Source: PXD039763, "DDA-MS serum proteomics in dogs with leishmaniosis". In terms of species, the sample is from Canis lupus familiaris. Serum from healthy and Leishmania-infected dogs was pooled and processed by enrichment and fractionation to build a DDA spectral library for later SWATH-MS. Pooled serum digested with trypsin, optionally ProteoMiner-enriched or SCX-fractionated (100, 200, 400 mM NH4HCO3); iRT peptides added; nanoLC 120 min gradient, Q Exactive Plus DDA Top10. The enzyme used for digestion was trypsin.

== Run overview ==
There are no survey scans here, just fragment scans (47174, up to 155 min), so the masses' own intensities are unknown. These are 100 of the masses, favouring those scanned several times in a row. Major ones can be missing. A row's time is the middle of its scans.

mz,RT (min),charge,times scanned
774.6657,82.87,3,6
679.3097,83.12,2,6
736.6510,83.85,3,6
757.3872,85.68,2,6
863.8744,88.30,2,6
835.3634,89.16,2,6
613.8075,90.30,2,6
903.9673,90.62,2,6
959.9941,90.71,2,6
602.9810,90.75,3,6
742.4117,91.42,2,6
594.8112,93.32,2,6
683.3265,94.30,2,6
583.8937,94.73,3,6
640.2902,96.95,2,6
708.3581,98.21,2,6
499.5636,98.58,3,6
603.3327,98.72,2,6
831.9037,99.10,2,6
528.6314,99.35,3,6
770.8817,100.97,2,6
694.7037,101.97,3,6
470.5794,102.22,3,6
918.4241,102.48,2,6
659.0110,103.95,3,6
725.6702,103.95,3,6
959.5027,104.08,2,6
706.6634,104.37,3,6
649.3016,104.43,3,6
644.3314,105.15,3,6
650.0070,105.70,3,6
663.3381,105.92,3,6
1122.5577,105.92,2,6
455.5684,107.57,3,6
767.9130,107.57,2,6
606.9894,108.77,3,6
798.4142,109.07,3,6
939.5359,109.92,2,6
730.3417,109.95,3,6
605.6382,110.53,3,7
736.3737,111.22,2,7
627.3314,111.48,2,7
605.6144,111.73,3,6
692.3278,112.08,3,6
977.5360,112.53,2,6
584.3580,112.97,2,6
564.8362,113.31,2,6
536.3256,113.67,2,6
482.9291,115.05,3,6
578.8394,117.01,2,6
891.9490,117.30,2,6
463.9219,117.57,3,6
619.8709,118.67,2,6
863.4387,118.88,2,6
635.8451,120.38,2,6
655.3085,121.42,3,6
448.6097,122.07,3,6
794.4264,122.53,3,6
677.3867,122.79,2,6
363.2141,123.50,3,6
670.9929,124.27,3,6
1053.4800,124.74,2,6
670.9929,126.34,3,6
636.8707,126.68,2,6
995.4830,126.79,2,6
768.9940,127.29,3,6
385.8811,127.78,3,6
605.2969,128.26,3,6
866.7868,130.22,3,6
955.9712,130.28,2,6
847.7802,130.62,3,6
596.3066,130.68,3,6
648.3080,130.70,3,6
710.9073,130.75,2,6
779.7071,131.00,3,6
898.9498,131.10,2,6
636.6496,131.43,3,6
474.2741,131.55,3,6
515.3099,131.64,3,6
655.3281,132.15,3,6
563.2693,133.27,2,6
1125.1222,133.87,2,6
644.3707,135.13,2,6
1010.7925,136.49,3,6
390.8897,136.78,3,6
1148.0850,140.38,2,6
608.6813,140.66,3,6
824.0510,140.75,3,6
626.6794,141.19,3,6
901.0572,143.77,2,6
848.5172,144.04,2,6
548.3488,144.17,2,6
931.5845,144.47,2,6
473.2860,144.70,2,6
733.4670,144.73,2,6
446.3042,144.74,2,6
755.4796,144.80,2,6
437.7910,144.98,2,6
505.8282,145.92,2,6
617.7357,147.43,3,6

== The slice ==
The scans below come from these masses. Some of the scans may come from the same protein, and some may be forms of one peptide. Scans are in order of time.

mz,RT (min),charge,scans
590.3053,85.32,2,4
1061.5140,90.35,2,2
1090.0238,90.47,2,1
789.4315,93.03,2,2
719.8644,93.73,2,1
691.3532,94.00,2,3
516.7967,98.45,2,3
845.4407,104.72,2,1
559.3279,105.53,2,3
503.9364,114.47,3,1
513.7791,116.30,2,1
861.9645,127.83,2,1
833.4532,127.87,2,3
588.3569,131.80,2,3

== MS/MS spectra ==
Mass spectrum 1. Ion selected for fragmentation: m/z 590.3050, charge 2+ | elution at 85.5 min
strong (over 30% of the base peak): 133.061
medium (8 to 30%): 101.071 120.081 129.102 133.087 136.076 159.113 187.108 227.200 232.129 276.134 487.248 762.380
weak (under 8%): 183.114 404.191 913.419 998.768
Peak labels: 133.061 is y1 | 232.129 is y2 | 487.248 is b4 | 762.380 is b6 | 159.113 is internal VS-CO | 187.108 is internal VS | 276.134 is internal QF | 404.191 is internal QFQ | 101.071 is immonium Q | 120.081 is immonium F
Leading candidate: KTEQFQVSVN, 0.90

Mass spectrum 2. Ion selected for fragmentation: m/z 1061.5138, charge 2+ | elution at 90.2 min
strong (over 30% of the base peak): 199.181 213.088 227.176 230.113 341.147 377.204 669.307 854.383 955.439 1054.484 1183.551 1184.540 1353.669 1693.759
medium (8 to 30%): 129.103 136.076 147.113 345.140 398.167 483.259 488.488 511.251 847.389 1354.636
Peak labels: 147.113 is y1 | 377.204 is y3 | 669.307 is y5 | 854.383 is y7 | 955.439 is y8 | 1183.551 is y10 | 1353.669 is y12 | 1693.759 is y15 | 847.389 is y15²⁺ | 227.176 is b2 | 129.103 is y1-H2O | 199.181 is a2 | 213.088 is internal DP | 341.147 is internal PDQ | 398.167 is internal PDQG | 511.251 is internal PDQGI | 136.076 is immonium Y
Leading candidate: LLSDPDQGIEVTGQYETEK, 0.99

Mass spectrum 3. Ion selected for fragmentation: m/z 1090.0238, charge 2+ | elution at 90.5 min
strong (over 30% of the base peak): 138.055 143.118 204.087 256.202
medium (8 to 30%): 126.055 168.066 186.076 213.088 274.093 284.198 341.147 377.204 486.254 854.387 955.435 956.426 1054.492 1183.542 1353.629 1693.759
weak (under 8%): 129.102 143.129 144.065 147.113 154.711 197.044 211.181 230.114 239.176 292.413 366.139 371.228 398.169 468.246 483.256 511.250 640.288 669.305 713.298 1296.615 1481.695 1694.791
Against scan 2, this peptide measures about 57.02 Da heavier. Recurring here: that scan's y1, y3, y5, y7, y8, y10 and y15. Moved by the same mass: scan 2's b2 to 284.198.
Peak labels: 147.113 is y1 | 377.204 is y3 | 669.305 is y5 | 854.387 is y7 | 955.435 is y8 | 1054.492 is y9 | 1183.542 is y10 | 1296.615 is y11 | 1353.629 is y12 | 1481.695 is y13 | 1693.759 is y15 | 284.198 is b2 | 371.228 is b3 | 486.254 is b4 | 129.102 is y1-H2O | 468.246 is b4-H2O | 143.118 is a1 | 256.202 is a2 | 213.088 is internal DP | 341.147 is internal PDQ | 398.169 is internal PDQG | 511.250 is internal PDQGI | 640.288 is internal PDQGIE
Leading candidate: (cam)-LLSDPDQGIEVTGQYETEK, 0.70 or anything else, 0.30

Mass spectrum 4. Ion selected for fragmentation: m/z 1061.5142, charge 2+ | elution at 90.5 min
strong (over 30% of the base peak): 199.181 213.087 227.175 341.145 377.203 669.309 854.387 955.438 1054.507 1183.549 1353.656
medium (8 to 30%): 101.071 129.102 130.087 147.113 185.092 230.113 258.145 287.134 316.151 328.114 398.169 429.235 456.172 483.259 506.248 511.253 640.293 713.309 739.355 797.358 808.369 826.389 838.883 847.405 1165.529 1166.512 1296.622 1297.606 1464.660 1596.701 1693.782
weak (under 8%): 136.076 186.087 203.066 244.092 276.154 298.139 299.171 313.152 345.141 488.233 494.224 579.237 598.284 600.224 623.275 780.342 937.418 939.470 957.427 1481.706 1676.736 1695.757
Same precursor as scan 2 and at about the same time. The peaks in common include scan 2's y3, y5, y7, y8, y10, y12, y15 and y15²⁺.
Peak labels: 147.113 is y1 | 276.154 is y2 | 377.203 is y3 | 506.248 is y4 | 669.309 is y5 | 797.358 is y6 | 854.387 is y7 | 955.438 is y8 | 1054.507 is y9 | 1183.549 is y10 | 1296.622 is y11 | 1353.656 is y12 | 1481.706 is y13 | 1693.782 is y15 | 847.405 is y15²⁺ | 227.175 is b2 | 429.235 is b4 | 826.389 is b8 | 939.470 is b9 | 129.102 is y1-H2O | 130.087 is y1-NH3 | 258.145 is y2-H2O | 488.233 is y4-H2O | 780.342 is y6-NH3 | 937.418 is y8-H2O | 1165.529 is y10-H2O | 1166.512 is y10-NH3 | 838.883 is y15-NH3²⁺ | 199.181 is a2 | 185.092 is internal DP-CO | 186.087 is internal QG | 203.066 is internal SD | 213.087 is internal DP | 244.092 is internal DQ | 287.134 is internal TGQ | 298.139 is internal LSD-H2O | 299.171 is internal QGI | 316.151 is internal LSD | 328.114 is internal DPD | 341.145 is internal PDQ | 398.169 is internal PDQG | 456.172 is internal DPDQ | 511.253 is internal PDQGI | 640.293 is internal PDQGIE | 101.071 is immonium Q | 136.076 is immonium Y
Leading candidate: LLSDPDQGIEVTGQYETEK, 0.99

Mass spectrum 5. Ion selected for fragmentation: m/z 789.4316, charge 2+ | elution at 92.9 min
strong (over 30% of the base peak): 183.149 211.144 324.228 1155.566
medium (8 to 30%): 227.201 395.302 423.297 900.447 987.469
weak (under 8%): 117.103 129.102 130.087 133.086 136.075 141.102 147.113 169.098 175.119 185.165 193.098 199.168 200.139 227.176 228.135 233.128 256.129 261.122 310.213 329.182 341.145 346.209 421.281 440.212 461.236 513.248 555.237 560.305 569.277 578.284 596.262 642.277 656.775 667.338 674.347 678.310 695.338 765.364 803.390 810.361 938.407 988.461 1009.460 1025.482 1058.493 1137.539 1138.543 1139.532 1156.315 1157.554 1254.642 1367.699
Peak labels: 147.113 is y1 | 346.209 is y3 | 461.236 is y4 | 560.305 is y5 | 674.347 is y6 | 803.390 is y7 | 900.447 is y8 | 987.469 is y9 | 1155.566 is y11 | 578.284 is y11²⁺ | 1254.642 is y12 | 211.144 is b2 | 324.228 is b3 | 423.297 is b4 | 129.102 is y1-H2O | 130.087 is y1-NH3 | 200.139 is y2-H2O | 329.182 is y3-NH3 | 1138.543 is y11-NH3 | 569.277 is y11-H2O²⁺ | 183.149 is a2 | 395.302 is a4 | 141.102 is internal PA-CO | 169.098 is internal PA | 227.176 is internal LL | 256.129 is internal PAS | 310.213 is internal LVP | 341.145 is internal PEN | 440.212 is internal PENV | 555.237 is internal PENVD
Leading candidate: PLLVPASPENVDQAK, 0.99

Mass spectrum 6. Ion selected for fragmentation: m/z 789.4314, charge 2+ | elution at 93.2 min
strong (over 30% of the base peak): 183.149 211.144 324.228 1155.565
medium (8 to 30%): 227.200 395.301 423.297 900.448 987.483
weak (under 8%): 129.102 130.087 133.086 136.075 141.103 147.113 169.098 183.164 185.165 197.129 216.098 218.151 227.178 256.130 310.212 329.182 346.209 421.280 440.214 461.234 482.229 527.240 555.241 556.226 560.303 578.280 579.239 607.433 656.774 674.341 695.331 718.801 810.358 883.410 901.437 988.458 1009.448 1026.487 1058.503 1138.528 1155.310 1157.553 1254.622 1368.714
Same precursor as scan 5 and at about the same time. The peaks in common include scan 5's y4, y5, y6, y8, y9, y11, y11²⁺ and y12.
Peak labels: 147.113 is y1 | 218.151 is y2 | 346.209 is y3 | 461.234 is y4 | 560.303 is y5 | 674.341 is y6 | 900.448 is y8 | 987.483 is y9 | 1058.503 is y10 | 1155.565 is y11 | 578.280 is y11²⁺ | 1254.622 is y12 | 211.144 is b2 | 324.228 is b3 | 423.297 is b4 | 129.102 is y1-H2O | 130.087 is y1-NH3 | 329.182 is y3-NH3 | 883.410 is y8-NH3 | 1138.528 is y11-NH3 | 183.149 is a2 | 395.301 is a4 | 141.103 is internal PA-CO | 169.098 is internal PA | 197.129 is internal VP | 256.130 is internal PAS | 310.212 is internal LVP | 440.214 is internal PENV | 555.241 is internal PENVD
Leading candidate: PLLVPASPENVDQAK, 0.99

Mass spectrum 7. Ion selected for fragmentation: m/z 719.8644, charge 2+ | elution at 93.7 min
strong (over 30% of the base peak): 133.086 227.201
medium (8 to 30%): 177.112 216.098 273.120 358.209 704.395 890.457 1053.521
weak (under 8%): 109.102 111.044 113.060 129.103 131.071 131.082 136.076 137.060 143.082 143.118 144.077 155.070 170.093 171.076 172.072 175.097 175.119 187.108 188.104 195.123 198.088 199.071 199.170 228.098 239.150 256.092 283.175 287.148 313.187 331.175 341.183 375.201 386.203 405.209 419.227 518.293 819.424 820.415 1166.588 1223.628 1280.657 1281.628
Peak labels: 175.119 is y1 | 405.209 is y3 | 518.293 is y4 | 704.395 is y6 | 819.424 is y7 | 890.457 is y8 | 1053.521 is y9 | 1223.628 is y11 | 1280.657 is y12 | 216.098 is b2 | 273.120 is b3 | 386.203 is b4 | 198.088 is b2-H2O | 131.082 is a1 | 188.104 is a2 | 358.209 is a4 | 136.076 is immonium Y
Leading candidate: (cam)-TGGIYADSVLTER, 0.85 or anything else, 0.15

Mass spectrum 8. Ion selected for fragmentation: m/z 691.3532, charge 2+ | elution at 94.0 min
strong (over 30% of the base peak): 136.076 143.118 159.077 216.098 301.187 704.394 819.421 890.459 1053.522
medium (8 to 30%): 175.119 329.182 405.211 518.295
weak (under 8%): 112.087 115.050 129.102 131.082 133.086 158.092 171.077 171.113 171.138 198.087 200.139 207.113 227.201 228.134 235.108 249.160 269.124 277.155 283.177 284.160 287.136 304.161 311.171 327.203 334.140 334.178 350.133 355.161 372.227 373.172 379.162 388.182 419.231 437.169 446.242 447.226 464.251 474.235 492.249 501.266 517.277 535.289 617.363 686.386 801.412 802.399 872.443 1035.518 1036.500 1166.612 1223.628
Compared with scan 7, this peptide measures about 57.02 Da lighter. The peaks in common include scan 7's y1, y3, y4, y6, y7, y8, y9 and y11. Moved by the same mass: that scan's b2 to 159.077, b3 to 216.098, b4 to 329.182.
Peak labels: 175.119 is y1 | 304.161 is y2 | 405.211 is y3 | 518.295 is y4 | 617.363 is y5 | 704.394 is y6 | 819.421 is y7 | 890.459 is y8 | 1053.522 is y9 | 1166.612 is y10 | 1223.628 is y11 | 159.077 is b2 | 216.098 is b3 | 329.182 is b4 | 492.249 is b5 | 158.092 is y1-NH3 | 287.136 is y2-NH3 | 388.182 is y3-NH3 | 501.266 is y4-NH3 | 686.386 is y6-H2O | 801.412 is y7-H2O | 802.399 is y7-NH3 | 872.443 is y8-H2O | 1035.518 is y9-H2O | 1036.500 is y9-NH3 | 198.087 is b3-H2O | 311.171 is b4-H2O | 474.235 is b5-H2O | 131.082 is a2 | 301.187 is a4 | 464.251 is a5 | 115.050 is internal GG | 143.118 is internal GI-CO | 171.113 is internal GI | 207.113 is internal YA-CO | 228.134 is internal GGI | 235.108 is internal YA | 249.160 is internal IY-CO | 277.155 is internal IY | 334.178 is internal GIY | 350.133 is internal YAD | 373.172 is internal ADSV | 437.169 is internal YADS | 112.087 is immonium R-NH3 | 136.076 is immonium Y
Leading candidate: TGGIYADSVLTER, 0.99

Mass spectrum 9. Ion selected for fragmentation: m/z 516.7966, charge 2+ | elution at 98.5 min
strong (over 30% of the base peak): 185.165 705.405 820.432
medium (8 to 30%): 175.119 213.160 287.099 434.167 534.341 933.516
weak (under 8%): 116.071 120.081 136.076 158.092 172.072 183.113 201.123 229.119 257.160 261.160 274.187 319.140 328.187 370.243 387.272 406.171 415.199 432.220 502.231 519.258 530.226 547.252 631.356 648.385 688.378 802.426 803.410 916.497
Peak labels: 175.119 is y1 | 274.187 is y2 | 387.272 is y3 | 534.341 is y4 | 648.385 is y5 | 705.405 is y6 | 820.432 is y7 | 933.516 is y8 | 213.160 is b2 | 328.187 is b3 | 158.092 is y1-NH3 | 257.160 is y2-NH3 | 370.243 is y3-NH3 | 631.356 is y5-NH3 | 688.378 is y6-NH3 | 802.426 is y7-H2O | 803.410 is y7-NH3 | 916.497 is y8-NH3 | 185.165 is a2 | 172.072 is internal GN | 201.123 is internal LD-CO | 229.119 is internal LD | 261.160 is internal FI | 287.099 is internal DGN | 319.140 is internal GNF | 434.167 is internal DGNF | 120.081 is immonium F
Leading candidate: VLDGNFIVR, 0.99

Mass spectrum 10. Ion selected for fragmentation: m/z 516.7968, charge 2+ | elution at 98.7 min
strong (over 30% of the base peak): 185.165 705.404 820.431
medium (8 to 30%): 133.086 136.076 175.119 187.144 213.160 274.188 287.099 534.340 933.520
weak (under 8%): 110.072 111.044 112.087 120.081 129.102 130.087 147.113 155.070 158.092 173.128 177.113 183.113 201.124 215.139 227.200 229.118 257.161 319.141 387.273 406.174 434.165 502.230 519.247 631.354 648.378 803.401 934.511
The same precursor as scan 9 and at about the same time. Shared peaks include that scan's y1, y2, y3, y4, y5, y6, y7 and y8.
Peak labels: 175.119 is y1 | 274.188 is y2 | 387.273 is y3 | 534.340 is y4 | 648.378 is y5 | 705.404 is y6 | 820.431 is y7 | 933.520 is y8 | 213.160 is b2 | 158.092 is y1-NH3 | 257.161 is y2-NH3 | 631.354 is y5-NH3 | 803.401 is y7-NH3 | 185.165 is a2 | 201.124 is internal LD-CO | 229.118 is internal LD | 287.099 is internal DGN | 319.141 is internal GNF | 434.165 is internal DGNF | 112.087 is immonium R-NH3 | 120.081 is immonium F
Leading candidate: VLDGNFIVR, 0.99

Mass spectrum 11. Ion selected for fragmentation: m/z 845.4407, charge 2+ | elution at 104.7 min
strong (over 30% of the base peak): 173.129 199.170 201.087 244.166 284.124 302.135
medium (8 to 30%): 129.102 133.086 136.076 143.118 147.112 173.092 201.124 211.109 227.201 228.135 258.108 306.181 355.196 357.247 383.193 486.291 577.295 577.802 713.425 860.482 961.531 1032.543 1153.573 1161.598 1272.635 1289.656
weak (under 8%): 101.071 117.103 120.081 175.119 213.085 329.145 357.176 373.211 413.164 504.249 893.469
Peak labels: 147.112 is y1 | 244.166 is y2 | 357.247 is y3 | 486.291 is y4 | 713.425 is y6 | 860.482 is y7 | 961.531 is y8 | 1161.598 is y10 | 1289.656 is y11 | 201.087 is b2 | 302.135 is b3 | 129.102 is y1-H2O | 1272.635 is y11-NH3 | 284.124 is b3-H2O | 383.193 is b4-H2O | 173.092 is a2 | 173.129 is internal TV-CO | 201.124 is internal TV | 228.135 is internal VQ | 258.108 is internal QE | 329.145 is internal QEA | 357.176 is internal VQE | 101.071 is immonium Q | 120.081 is immonium F
Leading candidate: AETVQEATFQVELPK, 0.99

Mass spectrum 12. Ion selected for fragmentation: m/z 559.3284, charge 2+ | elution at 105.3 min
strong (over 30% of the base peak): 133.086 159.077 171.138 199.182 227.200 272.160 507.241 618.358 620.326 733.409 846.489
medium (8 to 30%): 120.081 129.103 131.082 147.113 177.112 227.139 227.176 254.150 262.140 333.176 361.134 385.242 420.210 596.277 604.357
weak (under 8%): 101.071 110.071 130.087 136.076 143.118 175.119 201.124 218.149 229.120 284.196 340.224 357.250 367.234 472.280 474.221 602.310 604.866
Peak labels: 147.113 is y1 | 262.140 is y2 | 333.176 is y3 | 420.210 is y4 | 507.241 is y5 | 620.326 is y6 | 733.409 is y7 | 846.489 is y8 | 159.077 is b2 | 272.160 is b3 | 385.242 is b4 | 129.103 is y1-H2O | 130.087 is y1-NH3 | 602.310 is y6-H2O | 254.150 is b3-H2O | 367.234 is b4-H2O | 131.082 is a2 | 357.250 is a4 | 199.182 is internal LL-CO | 201.124 is internal LS | 227.176 is internal LL | 284.196 is internal GLL | 361.134 is internal SSAD
Leading candidate: TGLLLLSSADK, 0.99

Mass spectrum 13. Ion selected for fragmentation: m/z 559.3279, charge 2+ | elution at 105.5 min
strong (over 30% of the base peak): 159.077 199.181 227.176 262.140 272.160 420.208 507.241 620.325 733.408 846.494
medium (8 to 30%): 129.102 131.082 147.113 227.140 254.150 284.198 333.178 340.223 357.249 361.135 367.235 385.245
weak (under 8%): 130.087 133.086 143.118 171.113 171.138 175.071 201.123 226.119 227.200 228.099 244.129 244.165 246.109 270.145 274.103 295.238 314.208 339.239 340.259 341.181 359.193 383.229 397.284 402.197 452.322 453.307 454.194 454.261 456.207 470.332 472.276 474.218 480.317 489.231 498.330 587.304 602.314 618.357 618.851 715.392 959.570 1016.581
Same precursor as scan 12 and at about the same time. Shared peaks include that scan's y1, y2, y3, y4, y5, y6, y7 and y8.
Peak labels: 147.113 is y1 | 262.140 is y2 | 333.178 is y3 | 420.208 is y4 | 507.241 is y5 | 620.325 is y6 | 733.408 is y7 | 846.494 is y8 | 959.570 is y9 | 159.077 is b2 | 272.160 is b3 | 385.245 is b4 | 498.330 is b5 | 129.102 is y1-H2O | 130.087 is y1-NH3 | 244.129 is y2-H2O | 402.197 is y4-H2O | 489.231 is y5-H2O | 602.314 is y6-H2O | 715.392 is y7-H2O | 254.150 is b3-H2O | 367.235 is b4-H2O | 480.317 is b5-H2O | 131.082 is a2 | 244.165 is a3 | 357.249 is a4 | 470.332 is a5 | 143.118 is internal GL-CO | 171.113 is internal GL | 175.071 is internal SS | 199.181 is internal LL-CO | 201.123 is internal LS | 227.176 is internal LL | 228.099 is internal SSA-H2O | 246.109 is internal SSA | 274.103 is internal SAD | 284.198 is internal GLL | 314.208 is internal LLS | 340.259 is internal LLL | 359.193 is internal LSSA | 361.135 is internal SSAD | 397.284 is internal GLLL
Leading candidate: TGLLLLSSADK, 0.99

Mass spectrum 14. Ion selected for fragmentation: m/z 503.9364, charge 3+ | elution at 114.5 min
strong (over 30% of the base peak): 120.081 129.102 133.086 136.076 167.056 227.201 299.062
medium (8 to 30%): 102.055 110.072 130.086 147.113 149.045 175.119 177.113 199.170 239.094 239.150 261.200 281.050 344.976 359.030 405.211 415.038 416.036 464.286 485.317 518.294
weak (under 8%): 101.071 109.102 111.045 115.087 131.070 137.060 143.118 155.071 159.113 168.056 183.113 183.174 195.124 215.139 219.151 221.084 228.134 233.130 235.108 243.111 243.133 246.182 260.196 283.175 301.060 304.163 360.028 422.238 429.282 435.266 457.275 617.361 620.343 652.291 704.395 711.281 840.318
Relative to scan 7, this peptide measures about 71.07 Da heavier. Recurring here: that scan's y1, y3, y4 and y6. Moved by the same mass: that scan's b4 to 457.275 (b5 here).
Peak labels: 175.119 is y1 | 304.163 is y2 | 405.211 is y3 | 518.294 is y4 | 617.361 is y5 | 704.395 is y6 | 457.275 is b5 | 620.343 is b6 | 429.282 is a5 | 102.055 is immonium E | 136.076 is immonium Y
Leading candidate: KTGGIYADSVLTER, 0.90

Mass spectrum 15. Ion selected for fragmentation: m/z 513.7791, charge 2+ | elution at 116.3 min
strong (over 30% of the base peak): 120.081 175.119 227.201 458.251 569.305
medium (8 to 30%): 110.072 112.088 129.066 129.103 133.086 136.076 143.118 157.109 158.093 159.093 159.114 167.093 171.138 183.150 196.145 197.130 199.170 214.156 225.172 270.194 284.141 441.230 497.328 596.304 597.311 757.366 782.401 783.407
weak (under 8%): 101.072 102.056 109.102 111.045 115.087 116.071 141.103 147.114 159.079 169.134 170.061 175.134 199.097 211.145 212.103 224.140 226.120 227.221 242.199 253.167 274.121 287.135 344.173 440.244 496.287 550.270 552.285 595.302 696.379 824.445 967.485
Peak labels: 175.119 is y1 | 458.251 is y3 | 757.366 is y6 | 270.194 is b2 | 569.305 is b5 | 157.109 is y1-H2O | 158.093 is y1-NH3 | 344.173 is y2-NH3 | 440.244 is y3-H2O | 441.230 is y3-NH3 | 253.167 is b2-NH3 | 242.199 is a2 | 183.150 is internal IP-CO | 211.145 is internal IP | 284.141 is internal PW | 112.088 is immonium R-NH3 | 159.093 is immonium W
Leading candidate: RIPSDPWR, 0.80 or anything else, 0.20

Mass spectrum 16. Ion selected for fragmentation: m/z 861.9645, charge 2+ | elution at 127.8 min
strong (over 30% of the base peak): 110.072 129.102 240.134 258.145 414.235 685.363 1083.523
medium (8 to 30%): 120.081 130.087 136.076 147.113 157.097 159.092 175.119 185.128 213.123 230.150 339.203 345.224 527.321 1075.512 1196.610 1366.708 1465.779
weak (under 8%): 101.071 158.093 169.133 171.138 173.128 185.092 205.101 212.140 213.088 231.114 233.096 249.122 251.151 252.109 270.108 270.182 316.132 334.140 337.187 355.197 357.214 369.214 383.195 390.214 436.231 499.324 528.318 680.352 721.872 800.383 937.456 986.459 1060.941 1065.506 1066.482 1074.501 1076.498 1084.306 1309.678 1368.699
Peak labels: 175.119 is y1 | 345.224 is y3 | 685.363 is y7 | 800.383 is y8 | 1083.523 is y10 | 1196.610 is y11 | 1309.678 is y12 | 1366.708 is y13 | 1465.779 is y14 | 157.097 is b1 | 258.145 is b2 | 357.214 is b3 | 414.235 is b4 | 527.321 is b5 | 158.093 is y1-NH3 | 1065.506 is y10-H2O | 240.134 is b2-H2O | 339.203 is b3-H2O | 129.102 is a1 | 230.150 is a2 | 499.324 is a5 | 270.108 is internal DGP | 270.182 is internal VGL | 159.092 is immonium W
Leading candidate: (cam)-VTVGLLPWDGPGEGLR, 0.90

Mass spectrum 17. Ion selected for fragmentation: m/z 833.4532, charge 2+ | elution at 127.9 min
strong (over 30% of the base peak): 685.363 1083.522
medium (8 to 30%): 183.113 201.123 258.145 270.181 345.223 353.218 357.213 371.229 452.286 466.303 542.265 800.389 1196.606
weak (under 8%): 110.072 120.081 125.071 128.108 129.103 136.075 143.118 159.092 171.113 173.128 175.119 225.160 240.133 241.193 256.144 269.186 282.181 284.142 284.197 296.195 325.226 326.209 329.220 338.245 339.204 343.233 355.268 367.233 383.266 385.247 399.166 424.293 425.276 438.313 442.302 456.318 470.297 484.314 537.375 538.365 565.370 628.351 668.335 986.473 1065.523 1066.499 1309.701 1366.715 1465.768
Relative to scan 16, the neutral mass is about 57.02 Da lighter. Shared peaks include scan 16's y3, y7, y8, y10, y11, y12, y13 and y14. Moved by the same mass: scan 16's b2 to 201.123, b4 to 357.213, b5 to 470.297.
Peak labels: 175.119 is y1 | 345.223 is y3 | 685.363 is y7 | 800.389 is y8 | 986.473 is y9 | 1083.522 is y10 | 542.265 is y10²⁺ | 1196.606 is y11 | 1309.701 is y12 | 1366.715 is y13 | 1465.768 is y14 | 201.123 is b2 | 357.213 is b4 | 470.297 is b5 | 668.335 is y7-NH3 | 1066.499 is y10-NH3 | 183.113 is b2-H2O | 282.181 is b3-H2O | 339.204 is b4-H2O | 452.286 is b5-H2O | 565.370 is b6-H2O | 173.128 is a2 | 329.220 is a4 | 442.302 is a5 | 143.118 is internal GL-CO | 171.113 is internal GL | 240.133 is internal TVG-H2O | 256.144 is internal PW-CO | 258.145 is internal TVG | 270.181 is internal VGL | 284.142 is internal PW | 284.197 is internal GLL | 371.229 is internal TVGL | 383.266 is internal VGLL | 399.166 is internal PWD | 159.092 is immonium W
Leading candidate: VTVGLLPWDGPGEGLR, 0.99

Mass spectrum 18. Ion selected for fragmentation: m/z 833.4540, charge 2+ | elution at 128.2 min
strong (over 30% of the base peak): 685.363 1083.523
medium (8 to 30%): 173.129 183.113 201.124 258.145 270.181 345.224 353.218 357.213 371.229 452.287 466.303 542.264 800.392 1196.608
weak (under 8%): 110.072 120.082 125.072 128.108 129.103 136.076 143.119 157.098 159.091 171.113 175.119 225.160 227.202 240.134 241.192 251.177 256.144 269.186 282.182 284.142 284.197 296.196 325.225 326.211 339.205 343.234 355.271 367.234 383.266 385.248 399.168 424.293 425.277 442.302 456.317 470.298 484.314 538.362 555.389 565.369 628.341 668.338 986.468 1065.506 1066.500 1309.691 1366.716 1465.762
Same precursor as scan 17 and at about the same time. The peaks in common include scan 17's y7, y8, y9, y10, y10²⁺, y11, y12 and y13.
Peak labels: 175.119 is y1 | 345.224 is y3 | 628.341 is y6 | 685.363 is y7 | 800.392 is y8 | 986.468 is y9 | 1083.523 is y10 | 542.264 is y10²⁺ | 1196.608 is y11 | 1309.691 is y12 | 1366.716 is y13 | 201.124 is b2 | 357.213 is b4 | 470.298 is b5 | 668.338 is y7-NH3 | 1065.506 is y10-H2O | 1066.500 is y10-NH3 | 183.113 is b2-H2O | 282.182 is b3-H2O | 339.205 is b4-H2O | 452.287 is b5-H2O | 565.369 is b6-H2O | 173.129 is a2 | 442.302 is a5 | 129.103 is internal VG-CO | 143.119 is internal GL-CO | 157.098 is internal VG | 171.113 is internal GL | 240.134 is internal TVG-H2O | 256.144 is internal PW-CO | 258.145 is internal TVG | 270.181 is internal VGL | 284.142 is internal PW | 284.197 is internal GLL | 371.229 is internal TVGL | 383.266 is internal VGLL | 399.168 is internal PWD | 159.091 is immonium W
Leading candidate: VTVGLLPWDGPGEGLR, 0.99

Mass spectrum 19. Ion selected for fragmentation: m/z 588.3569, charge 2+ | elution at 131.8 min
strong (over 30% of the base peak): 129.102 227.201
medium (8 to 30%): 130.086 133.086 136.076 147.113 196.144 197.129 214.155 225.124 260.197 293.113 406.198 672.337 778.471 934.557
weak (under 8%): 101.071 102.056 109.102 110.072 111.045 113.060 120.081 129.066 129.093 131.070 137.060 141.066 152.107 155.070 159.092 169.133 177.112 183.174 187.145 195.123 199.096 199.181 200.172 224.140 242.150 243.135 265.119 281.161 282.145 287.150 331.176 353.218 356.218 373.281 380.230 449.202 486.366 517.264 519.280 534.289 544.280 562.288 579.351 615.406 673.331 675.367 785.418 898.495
Peak labels: 147.113 is y1 | 260.197 is y2 | 373.281 is y3 | 486.366 is y4 | 615.406 is y5 | 778.471 is y6 | 934.557 is y8 | 242.150 is b2 | 129.102 is y1-H2O | 130.086 is y1-NH3 | 224.140 is b2-H2O | 225.124 is b2-NH3 | 281.161 is b3-H2O | 282.145 is b3-NH3 | 380.230 is b4-H2O | 544.280 is b5-NH3 | 672.337 is b6-H2O | 785.418 is b7-H2O | 898.495 is b8-H2O | 101.071 is a1 | 214.155 is a2 | 579.351 is prec-H2O²⁺ | 356.218 is internal ELL | 406.198 is internal YEL | 449.202 is internal GVYE | 519.280 is internal YELL | 102.056 is immonium E | 136.076 is immonium Y
Leading candidate: QLGVYELLLK, 0.99

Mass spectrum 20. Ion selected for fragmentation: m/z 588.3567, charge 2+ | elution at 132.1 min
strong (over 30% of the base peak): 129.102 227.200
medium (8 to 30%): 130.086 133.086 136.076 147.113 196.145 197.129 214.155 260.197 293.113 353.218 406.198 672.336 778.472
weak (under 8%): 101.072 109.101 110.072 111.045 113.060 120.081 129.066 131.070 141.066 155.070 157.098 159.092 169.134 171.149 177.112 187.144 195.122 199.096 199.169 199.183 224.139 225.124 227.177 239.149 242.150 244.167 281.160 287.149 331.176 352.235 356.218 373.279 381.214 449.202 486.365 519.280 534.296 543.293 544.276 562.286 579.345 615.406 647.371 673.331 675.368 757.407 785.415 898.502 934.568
Same precursor as scan 19 and at about the same time. Shared peaks include scan 19's b2, y1, y2, y3, y4, y5, y6 and y8.
Peak labels: 147.113 is y1 | 260.197 is y2 | 373.279 is y3 | 486.365 is y4 | 615.406 is y5 | 778.472 is y6 | 934.568 is y8 | 242.150 is b2 | 129.102 is y1-H2O | 130.086 is y1-NH3 | 224.139 is b2-H2O | 225.124 is b2-NH3 | 281.160 is b3-H2O | 381.214 is b4-NH3 | 543.293 is b5-H2O | 544.276 is b5-NH3 | 672.336 is b6-H2O | 785.415 is b7-H2O | 898.502 is b8-H2O | 101.072 is a1 | 214.155 is a2 | 579.345 is prec-H2O²⁺ | 356.218 is internal ELL | 406.198 is internal YEL | 449.202 is internal GVYE | 519.280 is internal YELL | 136.076 is immonium Y
Leading candidate: QLGVYELLLK, 0.99

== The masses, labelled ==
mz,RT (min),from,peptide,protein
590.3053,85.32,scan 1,KTEQFQVSVN,ITIH4
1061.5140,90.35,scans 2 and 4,LLSDPDQGIEVTGQYETEK,ITIH4
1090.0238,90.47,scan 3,(cam)-LLSDPDQGIEVTGQYETEK (uncertain),"ITIH4, if the peptide is right"
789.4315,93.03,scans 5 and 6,PLLVPASPENVDQAK,ITIH4
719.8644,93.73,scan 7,(cam)-TGGIYADSVLTER,ITIH4
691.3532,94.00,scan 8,TGGIYADSVLTER,ITIH4
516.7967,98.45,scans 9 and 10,VLDGNFIVR,ITIH4
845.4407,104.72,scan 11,AETVQEATFQVELPK,ITIH4
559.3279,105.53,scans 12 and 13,TGLLLLSSADK,ITIH4
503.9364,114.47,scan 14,KTGGIYADSVLTER,ITIH4
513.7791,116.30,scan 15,RIPSDPWR (uncertain),"ITIH4, if the peptide is right"
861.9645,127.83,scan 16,(cam)-VTVGLLPWDGPGEGLR,ITIH4
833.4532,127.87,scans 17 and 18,VTVGLLPWDGPGEGLR,ITIH4
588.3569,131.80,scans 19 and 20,QLGVYELLLK,ITIH4

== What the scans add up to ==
- Scans 1, 2, 4, 5, 6, 7, 8, 9, 10, 11, 12, 13, 14, 16, 17, 18, 19 and 20: 10 peptides of Inter-alpha-trypsin inhibitor heavy chain 4 (ITIH4, A0A8C0M760). These scans cover residues 135-149, 198-207, 227-236, 301-309, 393-407, 706-719, 815-833 and 888-914 of its 986 residues. Scans 3 and 15 may belong here too.